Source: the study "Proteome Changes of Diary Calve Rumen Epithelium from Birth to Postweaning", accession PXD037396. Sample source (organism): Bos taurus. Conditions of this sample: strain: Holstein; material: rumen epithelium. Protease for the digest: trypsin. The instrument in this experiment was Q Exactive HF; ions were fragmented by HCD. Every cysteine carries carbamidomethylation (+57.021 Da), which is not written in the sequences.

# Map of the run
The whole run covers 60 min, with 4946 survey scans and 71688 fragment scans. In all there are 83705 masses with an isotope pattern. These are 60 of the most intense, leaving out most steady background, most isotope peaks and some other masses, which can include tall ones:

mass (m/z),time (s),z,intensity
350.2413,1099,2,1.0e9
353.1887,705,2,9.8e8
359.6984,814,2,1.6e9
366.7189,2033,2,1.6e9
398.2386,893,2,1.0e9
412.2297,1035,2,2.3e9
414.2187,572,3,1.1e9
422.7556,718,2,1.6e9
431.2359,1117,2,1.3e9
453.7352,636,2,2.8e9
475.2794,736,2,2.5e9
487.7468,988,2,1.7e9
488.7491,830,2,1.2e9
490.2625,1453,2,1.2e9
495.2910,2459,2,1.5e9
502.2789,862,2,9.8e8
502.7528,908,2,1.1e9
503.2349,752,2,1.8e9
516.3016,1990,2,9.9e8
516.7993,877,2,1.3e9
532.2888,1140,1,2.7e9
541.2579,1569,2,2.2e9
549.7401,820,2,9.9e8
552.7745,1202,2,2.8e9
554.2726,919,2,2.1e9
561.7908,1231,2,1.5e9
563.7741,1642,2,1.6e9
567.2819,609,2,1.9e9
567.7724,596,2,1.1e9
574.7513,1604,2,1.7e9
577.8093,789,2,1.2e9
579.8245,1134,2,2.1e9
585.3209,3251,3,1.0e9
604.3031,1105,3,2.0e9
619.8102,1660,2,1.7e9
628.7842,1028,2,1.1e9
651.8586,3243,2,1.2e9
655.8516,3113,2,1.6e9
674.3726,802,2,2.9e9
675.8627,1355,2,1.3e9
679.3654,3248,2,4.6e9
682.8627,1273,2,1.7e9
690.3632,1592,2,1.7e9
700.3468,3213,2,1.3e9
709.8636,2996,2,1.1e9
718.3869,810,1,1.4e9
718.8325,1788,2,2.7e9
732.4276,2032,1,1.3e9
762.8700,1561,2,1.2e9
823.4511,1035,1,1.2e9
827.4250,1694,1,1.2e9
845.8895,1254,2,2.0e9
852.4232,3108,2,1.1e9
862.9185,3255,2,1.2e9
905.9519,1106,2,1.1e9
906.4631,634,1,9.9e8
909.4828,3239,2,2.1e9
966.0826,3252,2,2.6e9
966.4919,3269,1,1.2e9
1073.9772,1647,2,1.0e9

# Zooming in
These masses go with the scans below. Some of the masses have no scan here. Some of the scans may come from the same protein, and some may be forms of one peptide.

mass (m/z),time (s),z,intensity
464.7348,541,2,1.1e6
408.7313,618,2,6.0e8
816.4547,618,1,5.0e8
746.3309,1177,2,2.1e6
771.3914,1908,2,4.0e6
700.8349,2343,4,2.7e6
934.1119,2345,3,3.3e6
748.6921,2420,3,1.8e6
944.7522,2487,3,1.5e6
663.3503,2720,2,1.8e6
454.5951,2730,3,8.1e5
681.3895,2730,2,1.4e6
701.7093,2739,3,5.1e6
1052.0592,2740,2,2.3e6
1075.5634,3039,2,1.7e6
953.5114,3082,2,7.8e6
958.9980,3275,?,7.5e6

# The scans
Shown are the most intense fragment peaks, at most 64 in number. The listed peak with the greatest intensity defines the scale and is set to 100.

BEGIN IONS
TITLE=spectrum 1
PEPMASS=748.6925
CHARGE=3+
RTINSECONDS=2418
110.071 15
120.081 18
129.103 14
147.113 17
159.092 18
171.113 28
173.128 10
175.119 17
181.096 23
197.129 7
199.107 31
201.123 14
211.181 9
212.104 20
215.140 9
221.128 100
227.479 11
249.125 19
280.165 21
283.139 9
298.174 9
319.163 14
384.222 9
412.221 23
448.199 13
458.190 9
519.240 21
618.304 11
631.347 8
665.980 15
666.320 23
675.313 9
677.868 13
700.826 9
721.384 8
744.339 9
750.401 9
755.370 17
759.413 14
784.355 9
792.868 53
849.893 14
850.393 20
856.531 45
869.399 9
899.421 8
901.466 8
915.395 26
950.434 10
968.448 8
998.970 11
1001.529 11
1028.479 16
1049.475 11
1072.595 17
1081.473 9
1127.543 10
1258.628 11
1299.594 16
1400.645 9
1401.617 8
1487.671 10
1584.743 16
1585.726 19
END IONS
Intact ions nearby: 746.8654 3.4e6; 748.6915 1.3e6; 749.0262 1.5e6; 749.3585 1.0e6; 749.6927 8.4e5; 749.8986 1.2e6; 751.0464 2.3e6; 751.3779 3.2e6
Matches:
  TFPTVNPSTGDVICHVAEGDK, very high, 99%
From: Aldehyde dehydrogenase, mitochondrial (ALDH2, P20000)
Peak labels: 110.071 imm(H), 120.081 imm(F), 129.103 y1-H2O, 147.113 y1, 171.113 int(VA), 173.128 int(TV-CO), 181.096 int(PT-H2O), 199.107 int(PT), 201.123 int(TV), 212.104 int(NP), 221.128 a2, 249.125 b2, 280.165 int(PTV-H2O), 298.174 int(PTV), 319.163 y3, 412.221 int(PTVN), 448.199 y4, 458.190 int(PSTGD), 519.240 y5, 618.304 y6, 665.980 y19^3+, 666.320 y19^3+ isotope, 700.826 y13^2+, 744.339 y14^2+, 755.370 y7, 784.355 y15-NH3^2+, 792.868 y15^2+, 849.893 y16^2+, 850.393 y16^2+ isotope, 899.421 y17^2+, 915.395 y8, 1028.479 y9, 1049.475 b20^2+, 1127.543 y10, 1299.594 y12, 1400.645 y13, 1487.671 y14, 1584.743 y15

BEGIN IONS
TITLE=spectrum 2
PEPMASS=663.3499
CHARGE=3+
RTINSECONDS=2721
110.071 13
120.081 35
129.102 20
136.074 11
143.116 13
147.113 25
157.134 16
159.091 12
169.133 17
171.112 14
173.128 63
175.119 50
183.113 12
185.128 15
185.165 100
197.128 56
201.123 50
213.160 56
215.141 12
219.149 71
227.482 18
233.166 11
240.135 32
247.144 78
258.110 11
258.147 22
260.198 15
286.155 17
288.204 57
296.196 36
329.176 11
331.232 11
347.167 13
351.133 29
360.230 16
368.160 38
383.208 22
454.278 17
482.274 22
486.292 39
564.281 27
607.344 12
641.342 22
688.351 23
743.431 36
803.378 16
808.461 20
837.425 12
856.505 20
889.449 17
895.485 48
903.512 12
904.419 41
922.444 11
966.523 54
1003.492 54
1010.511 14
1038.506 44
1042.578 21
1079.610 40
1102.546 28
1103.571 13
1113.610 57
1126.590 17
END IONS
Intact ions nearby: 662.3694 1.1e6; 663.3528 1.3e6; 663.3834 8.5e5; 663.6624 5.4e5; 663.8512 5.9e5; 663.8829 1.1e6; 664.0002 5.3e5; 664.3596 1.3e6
Matches: unknown

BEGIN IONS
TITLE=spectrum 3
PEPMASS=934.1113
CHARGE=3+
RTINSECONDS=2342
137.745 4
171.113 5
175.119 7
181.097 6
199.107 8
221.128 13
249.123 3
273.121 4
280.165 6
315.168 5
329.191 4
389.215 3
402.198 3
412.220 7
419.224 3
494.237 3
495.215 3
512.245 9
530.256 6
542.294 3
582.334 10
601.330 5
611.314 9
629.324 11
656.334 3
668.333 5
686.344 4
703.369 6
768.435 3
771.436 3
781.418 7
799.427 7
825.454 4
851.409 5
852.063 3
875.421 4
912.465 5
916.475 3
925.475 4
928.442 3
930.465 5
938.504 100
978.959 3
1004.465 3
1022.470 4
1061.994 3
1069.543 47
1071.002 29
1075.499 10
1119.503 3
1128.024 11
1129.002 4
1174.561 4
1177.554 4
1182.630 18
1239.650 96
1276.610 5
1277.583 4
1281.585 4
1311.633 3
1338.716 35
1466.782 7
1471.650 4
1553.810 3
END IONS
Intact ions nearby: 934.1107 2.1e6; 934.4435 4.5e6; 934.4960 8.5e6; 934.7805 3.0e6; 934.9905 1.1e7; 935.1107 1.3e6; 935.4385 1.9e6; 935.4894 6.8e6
Against scan 1, the neutral mass is about 556.26 Da heavier. Shared peaks include that scan's b2. Shifted by that mass: scan 1's y1 to 703.369 (y6 here), y3 to 875.421 (y8 here), y4 to 1004.465 (y9 here), y5 to 1075.499 (y10 here), y6 to 1174.561 (y11 here).
Matches:
  TFPTVNPSTGDVICHVAEGDKADVDR, very high, 99%
From: Aldehyde dehydrogenase, mitochondrial (ALDH2, P20000)
Peak labels: 175.119 y1, 221.128 a2, 249.123 b2, 273.121 y2-NH3, 389.215 y3, 412.220 int(PTVN), 686.344 y6-NH3, 703.369 y6, 851.409 y24^3+, 875.421 y8, 928.442 y17^2+, 978.959 y18^2+, 1004.465 y9, 1022.470 y19^2+, 1061.994 y20-H2O^2+, 1071.002 y20^2+, 1075.499 y10, 1119.503 y21-NH3^2+, 1128.024 y21^2+, 1174.561 y11, 1177.554 y22^2+, 1276.610 y24^2+, 1311.633 y12, 1471.650 y13
Likely also present: SGLGSQVGLM(+15.99)PGSVGPVGPR, 2+, precursor 934.49. Ions: 315.168 b4, 329.191 y3, 402.198 b5, 530.256 b6, 582.334 y6, 629.324 b7, 768.435 y8, 799.427 b9, 825.454 y9, 1069.543 y11, 1182.630 y12, 1239.650 y13, 1338.716 y14, 1466.782 y15, 1553.810 y16

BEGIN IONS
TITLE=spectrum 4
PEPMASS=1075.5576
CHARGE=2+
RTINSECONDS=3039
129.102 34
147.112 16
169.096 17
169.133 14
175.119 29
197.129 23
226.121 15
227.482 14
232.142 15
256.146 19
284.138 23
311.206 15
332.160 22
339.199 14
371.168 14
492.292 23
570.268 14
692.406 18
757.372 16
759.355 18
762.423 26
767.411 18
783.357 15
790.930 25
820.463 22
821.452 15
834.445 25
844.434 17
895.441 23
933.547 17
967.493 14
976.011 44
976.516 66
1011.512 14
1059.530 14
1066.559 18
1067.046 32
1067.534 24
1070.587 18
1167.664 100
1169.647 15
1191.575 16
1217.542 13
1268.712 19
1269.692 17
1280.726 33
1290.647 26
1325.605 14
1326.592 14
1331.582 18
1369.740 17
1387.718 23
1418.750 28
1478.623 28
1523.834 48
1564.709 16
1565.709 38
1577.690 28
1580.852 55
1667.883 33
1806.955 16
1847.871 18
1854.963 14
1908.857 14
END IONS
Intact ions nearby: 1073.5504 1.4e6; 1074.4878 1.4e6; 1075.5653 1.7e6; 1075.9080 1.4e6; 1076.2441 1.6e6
Matches:
  AGAPWSGPGTTPHLQSIFLGR, very high, 99%
From: ADP-ribosyl cyclase/cyclic ADP-ribose hydrolase (BST1, F1MLP3)
Peak labels: 169.096 int(AP), 175.119 y1, 226.121 int(GAP), 232.142 y2, 256.146 int(PW-CO), 284.138 int(PW), 371.168 int(PWS), 492.292 y4, 570.268 b6, 692.406 y6, 762.423 y14^2+, 790.930 y15^2+, 820.463 y7, 834.445 y16^2+, 933.547 y8, 967.493 y18-NH3^2+, 976.011 y18^2+, 976.516 y18^2+ isotope, 1066.559 parent-H2O^2+, 1067.046 parent-NH3^2+, 1167.664 y10, 1268.712 y11, 1369.740 y12, 1523.834 y14, 1580.852 y15, 1667.883 y16

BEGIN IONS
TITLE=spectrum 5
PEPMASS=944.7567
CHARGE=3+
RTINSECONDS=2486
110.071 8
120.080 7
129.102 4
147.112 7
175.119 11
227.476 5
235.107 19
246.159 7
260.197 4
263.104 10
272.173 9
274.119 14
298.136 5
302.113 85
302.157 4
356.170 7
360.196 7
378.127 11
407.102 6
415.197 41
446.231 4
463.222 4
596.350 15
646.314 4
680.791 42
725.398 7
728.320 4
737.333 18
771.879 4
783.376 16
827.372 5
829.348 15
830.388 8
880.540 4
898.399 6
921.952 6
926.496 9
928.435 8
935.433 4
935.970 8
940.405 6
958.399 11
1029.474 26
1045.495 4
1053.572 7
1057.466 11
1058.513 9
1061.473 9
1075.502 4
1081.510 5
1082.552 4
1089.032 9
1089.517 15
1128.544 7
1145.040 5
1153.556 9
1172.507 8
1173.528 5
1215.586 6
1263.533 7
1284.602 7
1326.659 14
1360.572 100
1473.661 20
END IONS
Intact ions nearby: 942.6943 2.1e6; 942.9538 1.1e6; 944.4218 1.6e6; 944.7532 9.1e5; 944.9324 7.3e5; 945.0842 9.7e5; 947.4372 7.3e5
Matches:
  FAHPADSTMVDTNDNSVTVCMDYIK isolated at M+1, high, 90%
  FAHPADSTMVDTN(+0.98)DNSVTVCMDYIK, very low, 5%
From: a variant or close relative of Muscleblind like splicing regulator 1 (MBNL1, A0A3Q1MEJ9)
Peak labels (best match): 110.071 imm(H), 120.080 imm(F), 129.102 y1-H2O, 147.112 y1, 260.197 y2, 356.170 b3, 827.372 b8, 829.348 y6, 928.435 y7, 940.405 b9-H2O, 958.399 b9, 1029.474 y8, 1057.466 b10, 1128.544 y9, 1172.507 b11, 1215.586 y10

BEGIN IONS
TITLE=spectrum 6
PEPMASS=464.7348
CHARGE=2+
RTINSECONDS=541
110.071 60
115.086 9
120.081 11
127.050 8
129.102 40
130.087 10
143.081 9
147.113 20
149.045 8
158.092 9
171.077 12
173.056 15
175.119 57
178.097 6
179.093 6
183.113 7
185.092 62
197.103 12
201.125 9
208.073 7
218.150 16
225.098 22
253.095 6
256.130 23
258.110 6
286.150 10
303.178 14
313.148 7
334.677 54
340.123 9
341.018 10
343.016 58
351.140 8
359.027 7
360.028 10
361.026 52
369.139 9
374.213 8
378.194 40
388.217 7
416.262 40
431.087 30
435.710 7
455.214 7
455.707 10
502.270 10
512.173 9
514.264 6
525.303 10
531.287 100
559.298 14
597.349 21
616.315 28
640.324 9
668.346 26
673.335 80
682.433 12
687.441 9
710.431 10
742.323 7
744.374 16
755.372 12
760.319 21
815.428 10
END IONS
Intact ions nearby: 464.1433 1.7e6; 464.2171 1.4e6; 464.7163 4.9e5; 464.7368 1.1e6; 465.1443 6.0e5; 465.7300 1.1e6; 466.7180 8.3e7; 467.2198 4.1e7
Matches:
  (+42.01)-AAAGGGGAAAGR, very high, 99%
From: Ras-related protein Rab-21 (RAB21, Q17R06)
Peak labels: 158.092 y1-NH3, 175.119 y1, 185.092 b2, 256.130 b3, 286.150 y3-NH3, 303.178 y3, 313.148 b4, 374.213 y4, 502.270 y6, 559.298 y7, 616.315 y8, 673.335 y9, 744.374 y10

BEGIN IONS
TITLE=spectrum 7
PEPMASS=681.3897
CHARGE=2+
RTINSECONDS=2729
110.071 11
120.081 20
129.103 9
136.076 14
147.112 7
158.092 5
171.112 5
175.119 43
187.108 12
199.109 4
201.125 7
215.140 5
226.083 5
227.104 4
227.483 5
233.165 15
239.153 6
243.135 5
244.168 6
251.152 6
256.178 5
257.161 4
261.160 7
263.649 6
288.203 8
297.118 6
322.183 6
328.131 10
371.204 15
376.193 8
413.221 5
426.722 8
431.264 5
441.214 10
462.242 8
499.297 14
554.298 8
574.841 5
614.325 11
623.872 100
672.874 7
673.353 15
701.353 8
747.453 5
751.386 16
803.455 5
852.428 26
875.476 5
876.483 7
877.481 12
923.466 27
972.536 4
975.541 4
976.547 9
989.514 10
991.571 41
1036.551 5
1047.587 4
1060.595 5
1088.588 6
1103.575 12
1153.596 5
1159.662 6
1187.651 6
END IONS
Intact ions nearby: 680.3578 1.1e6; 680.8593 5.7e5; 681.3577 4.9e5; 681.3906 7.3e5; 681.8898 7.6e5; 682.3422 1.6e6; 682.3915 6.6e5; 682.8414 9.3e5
Matches:
  DVRPFFVGAVVR, very high, 99%
From: Leucine-rich repeat-containing protein 47 (LRRC47, A6QR01)
Peak labels: 120.081 imm(F), 158.092 y1-NH3, 171.112 int(AV), 175.119 y1, 187.108 a2, 256.178 y2-H2O, 257.161 y2-NH3, 371.204 b3, 623.872 y11^2+, 672.874 parent-NH3^2+, 747.453 y7, 877.481 y8-NH3, 989.514 b9, 991.571 y9, 1060.595 a10, 1088.588 b10, 1159.662 a11, 1187.651 b11

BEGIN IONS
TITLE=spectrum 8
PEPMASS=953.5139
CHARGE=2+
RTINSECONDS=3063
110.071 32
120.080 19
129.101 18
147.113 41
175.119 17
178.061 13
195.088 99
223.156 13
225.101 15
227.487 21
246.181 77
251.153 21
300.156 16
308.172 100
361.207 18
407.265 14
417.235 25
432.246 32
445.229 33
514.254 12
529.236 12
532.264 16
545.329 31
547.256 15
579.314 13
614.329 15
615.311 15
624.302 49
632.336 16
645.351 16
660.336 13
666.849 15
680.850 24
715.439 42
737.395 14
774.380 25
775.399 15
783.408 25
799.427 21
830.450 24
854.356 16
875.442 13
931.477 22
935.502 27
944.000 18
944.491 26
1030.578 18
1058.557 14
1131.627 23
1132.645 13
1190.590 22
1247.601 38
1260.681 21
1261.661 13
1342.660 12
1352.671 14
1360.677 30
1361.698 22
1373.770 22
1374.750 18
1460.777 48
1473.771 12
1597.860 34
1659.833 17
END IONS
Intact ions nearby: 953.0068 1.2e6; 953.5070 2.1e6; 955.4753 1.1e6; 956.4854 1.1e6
Matches:
  GHLHSLETSIDGILADVK isolated at M+1, very high, 99%
From: Laminin subunit gamma-2 (LAMC2, A0AAA9ST58)
Peak labels: 110.071 imm(H), 129.101 y1-H2O, 147.113 y1, 195.088 b2, 223.156 int(HL-CO), 225.101 int(HS), 246.181 y2, 251.153 int(HL), 300.156 int(LAD), 308.172 b3, 361.207 y3, 417.235 a4, 432.246 y4, 445.229 b4, 514.254 b5-H2O, 532.264 b5, 545.329 y5, 624.302 b12^2+, 645.351 b6, 680.850 b13^2+, 715.439 y7, 737.395 b14^2+, 774.380 b7, 799.427 y15^2+, 830.450 y8, 875.442 b8, 944.000 parent-H2O^2+, 944.491 parent-NH3^2+, 1030.578 y10, 1131.627 y11, 1190.590 b11, 1247.601 b12, 1260.681 y12, 1342.660 b13-H2O, 1360.677 b13, 1373.770 y13, 1460.777 y14, 1473.771 b14, 1597.860 y15, 1659.833 b16

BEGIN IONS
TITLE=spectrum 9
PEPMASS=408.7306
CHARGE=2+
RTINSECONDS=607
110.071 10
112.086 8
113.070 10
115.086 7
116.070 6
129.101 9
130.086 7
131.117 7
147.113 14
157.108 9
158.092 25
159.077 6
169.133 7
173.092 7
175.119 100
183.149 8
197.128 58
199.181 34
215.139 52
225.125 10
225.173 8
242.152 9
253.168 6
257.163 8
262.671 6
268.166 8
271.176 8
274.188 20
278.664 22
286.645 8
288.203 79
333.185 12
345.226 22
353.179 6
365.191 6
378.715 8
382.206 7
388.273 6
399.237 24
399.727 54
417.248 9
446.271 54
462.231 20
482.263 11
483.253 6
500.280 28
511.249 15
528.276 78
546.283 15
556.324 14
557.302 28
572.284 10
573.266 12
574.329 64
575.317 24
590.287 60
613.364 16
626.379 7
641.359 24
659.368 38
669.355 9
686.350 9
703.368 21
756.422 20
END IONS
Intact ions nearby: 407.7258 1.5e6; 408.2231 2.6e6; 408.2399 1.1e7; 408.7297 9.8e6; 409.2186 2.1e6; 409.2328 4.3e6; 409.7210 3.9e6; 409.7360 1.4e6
Matches:
  LQETGLR, high, 95%
From: Histone deacetylase (HDAC4, A0A3Q1LWE9)
Peak labels: 112.086 imm(R-NH3), 157.108 y1-H2O, 158.092 y1-NH3, 175.119 y1, 225.125 b2-NH3, 242.152 b2, 271.176 y2-NH3, 288.203 y2, 345.226 y3, 353.179 b3-H2O, 399.727 parent-H2O^2+, 446.271 y4, 511.249 b5-H2O, 557.302 y5-H2O, 575.317 y5, 686.350 y6-NH3, 703.368 y6

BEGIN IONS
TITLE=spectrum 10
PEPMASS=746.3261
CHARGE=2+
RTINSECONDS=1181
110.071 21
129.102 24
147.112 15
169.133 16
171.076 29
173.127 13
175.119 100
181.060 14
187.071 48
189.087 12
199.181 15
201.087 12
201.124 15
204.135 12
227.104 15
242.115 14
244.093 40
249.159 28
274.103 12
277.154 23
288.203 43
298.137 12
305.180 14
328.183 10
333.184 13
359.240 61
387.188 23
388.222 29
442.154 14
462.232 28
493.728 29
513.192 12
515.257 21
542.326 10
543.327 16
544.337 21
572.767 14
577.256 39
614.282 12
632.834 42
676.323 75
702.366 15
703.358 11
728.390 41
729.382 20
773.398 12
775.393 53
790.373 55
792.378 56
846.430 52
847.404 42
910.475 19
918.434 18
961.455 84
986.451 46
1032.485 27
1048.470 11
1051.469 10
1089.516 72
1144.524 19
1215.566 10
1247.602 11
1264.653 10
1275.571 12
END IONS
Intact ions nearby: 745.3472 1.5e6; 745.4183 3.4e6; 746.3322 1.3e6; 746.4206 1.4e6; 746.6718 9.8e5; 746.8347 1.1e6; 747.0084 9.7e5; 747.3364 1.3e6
Matches:
  ESGEGADAVVDEASR, very high, 99%
From: Leucine-rich repeat-containing protein 47 (LRRC47, A6QR01)
Peak labels: 175.119 y1, 189.087 a2, 244.093 int(GEG), 274.103 b3, 333.184 y3, 442.154 b5-H2O, 462.232 y4, 513.192 b6-H2O, 577.256 y5, 676.323 y6, 775.393 y7, 846.430 y8, 961.455 y9, 1032.485 y10, 1089.516 y11, 1275.571 y13

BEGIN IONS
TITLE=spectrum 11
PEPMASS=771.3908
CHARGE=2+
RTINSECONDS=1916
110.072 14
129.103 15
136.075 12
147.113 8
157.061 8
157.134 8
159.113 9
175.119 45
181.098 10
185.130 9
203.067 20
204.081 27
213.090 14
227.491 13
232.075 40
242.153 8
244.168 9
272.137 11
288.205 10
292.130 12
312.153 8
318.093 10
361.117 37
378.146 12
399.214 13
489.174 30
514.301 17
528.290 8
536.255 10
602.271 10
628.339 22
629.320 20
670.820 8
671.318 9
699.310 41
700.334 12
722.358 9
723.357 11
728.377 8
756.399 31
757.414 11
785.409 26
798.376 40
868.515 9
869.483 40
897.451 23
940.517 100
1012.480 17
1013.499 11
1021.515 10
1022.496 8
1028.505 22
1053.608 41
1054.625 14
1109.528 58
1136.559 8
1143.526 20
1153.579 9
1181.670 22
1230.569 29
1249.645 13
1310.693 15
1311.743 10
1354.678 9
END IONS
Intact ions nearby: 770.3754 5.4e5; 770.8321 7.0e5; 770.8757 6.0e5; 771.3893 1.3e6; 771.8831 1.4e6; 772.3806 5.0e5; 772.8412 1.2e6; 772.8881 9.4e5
Matches:
  CAEQIALQNPELR, very high, 99%
From: ADP-ribosyl cyclase/cyclic ADP-ribose hydrolase (BST1, F1MLP3)
Peak labels: 157.134 int(IA-CO), 175.119 y1, 185.130 int(IA), 204.081 a2, 232.075 b2, 288.205 y2, 361.117 b3, 489.174 b4, 514.301 y4, 602.271 b5, 628.339 y5, 756.399 y6, 869.483 y7, 940.517 y8, 1053.608 y9, 1181.670 y10, 1310.693 y11
Likely also present: SDDNPDVVYETMR, 2+, precursor 770.83. Ions: 203.067 b2, 318.093 b3, 699.310 y5, 798.376 y6, 897.451 y7, 1012.480 y8, 1109.528 y9

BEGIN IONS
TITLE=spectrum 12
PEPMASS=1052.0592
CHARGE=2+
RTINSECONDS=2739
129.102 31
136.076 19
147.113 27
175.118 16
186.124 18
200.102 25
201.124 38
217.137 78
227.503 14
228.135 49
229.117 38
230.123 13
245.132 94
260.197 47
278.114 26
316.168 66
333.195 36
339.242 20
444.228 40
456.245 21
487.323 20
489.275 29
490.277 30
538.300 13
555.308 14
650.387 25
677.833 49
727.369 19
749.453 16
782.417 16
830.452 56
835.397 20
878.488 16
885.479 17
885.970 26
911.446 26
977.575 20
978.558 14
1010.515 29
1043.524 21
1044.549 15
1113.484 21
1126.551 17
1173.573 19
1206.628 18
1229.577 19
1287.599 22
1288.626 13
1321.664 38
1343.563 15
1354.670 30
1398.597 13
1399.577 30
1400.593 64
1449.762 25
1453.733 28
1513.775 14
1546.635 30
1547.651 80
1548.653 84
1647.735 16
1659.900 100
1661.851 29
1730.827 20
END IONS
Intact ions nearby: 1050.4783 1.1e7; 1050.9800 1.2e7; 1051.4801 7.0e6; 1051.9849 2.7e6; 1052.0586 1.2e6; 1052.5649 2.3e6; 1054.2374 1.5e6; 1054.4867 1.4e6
Matches:
  MLAQPLKDNDVEVYNIIK, very high, 99%
From: Serine hydroxymethyltransferase, cytosolic (SHMT1, Q5E9P9)
Peak labels: 129.102 y1-H2O, 136.076 imm(Y), 147.113 y1, 200.102 int(AQ), 201.124 int(VE-CO), 217.137 a2, 228.135 int(NI), 229.117 int(VE), 245.132 b2, 260.197 y2, 278.114 int(YN), 316.168 b3, 339.242 int(PLK), 444.228 b4, 487.323 y4, 650.387 y5, 677.833 b12^2+, 727.369 b13^2+, 749.453 y6, 830.452 y14^2+, 878.488 y7, 885.479 y15-H2O^2+, 885.970 y15-NH3^2+, 977.575 y8, 1126.551 b10, 1206.628 y10, 1321.664 y11, 1354.670 b12, 1449.762 y12, 1453.733 b13, 1659.900 y14, 1730.827 b15

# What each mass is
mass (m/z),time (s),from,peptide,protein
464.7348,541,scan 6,(+42.01)-AAAGGGGAAAGR,RAB21
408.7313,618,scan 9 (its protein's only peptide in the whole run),LQETGLR,HDAC4 (rests on one peptide)
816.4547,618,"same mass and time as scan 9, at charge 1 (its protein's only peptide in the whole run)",LQETGLR,HDAC4 (rests on one peptide)
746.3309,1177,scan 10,ESGEGADAVVDEASR,LRRC47
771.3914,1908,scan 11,CAEQIALQNPELR,BST1
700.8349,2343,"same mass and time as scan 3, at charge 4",TFPTVNPSTGDVICHVAEGDKADVDR,ALDH2
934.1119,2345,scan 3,TFPTVNPSTGDVICHVAEGDKADVDR,ALDH2
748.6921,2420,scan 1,TFPTVNPSTGDVICHVAEGDK,ALDH2
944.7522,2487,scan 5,FAHPADSTMVDTNDNSVTVCMDYIK isolated at M+1,a variant or close relative of MBNL1
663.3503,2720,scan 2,unassigned,-
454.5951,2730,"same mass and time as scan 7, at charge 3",DVRPFFVGAVVR,LRRC47
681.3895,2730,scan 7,DVRPFFVGAVVR,LRRC47
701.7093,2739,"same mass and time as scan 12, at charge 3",MLAQPLKDNDVEVYNIIK,SHMT1
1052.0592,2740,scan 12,MLAQPLKDNDVEVYNIIK,SHMT1
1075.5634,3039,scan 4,AGAPWSGPGTTPHLQSIFLGR,BST1
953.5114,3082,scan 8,GHLHSLETSIDGILADVK isolated at M+1,LAMC2
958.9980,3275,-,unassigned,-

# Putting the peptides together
- Scans 1 and 3: 2 peptides of Aldehyde dehydrogenase, mitochondrial (ALDH2, P20000). These scans cover residues 56-81 of its 520 residues.
- Scans 4 and 11: 2 peptides of ADP-ribosyl cyclase/cyclic ADP-ribose hydrolase (BST1, F1MLP3). These scans cover residues 32-65 of its 318 residues.
- Scans 7 and 10: 2 peptides of Leucine-rich repeat-containing protein 47 (LRRC47, A6QR01). These scans cover residues 290-304 and 329-340 of its 581 residues.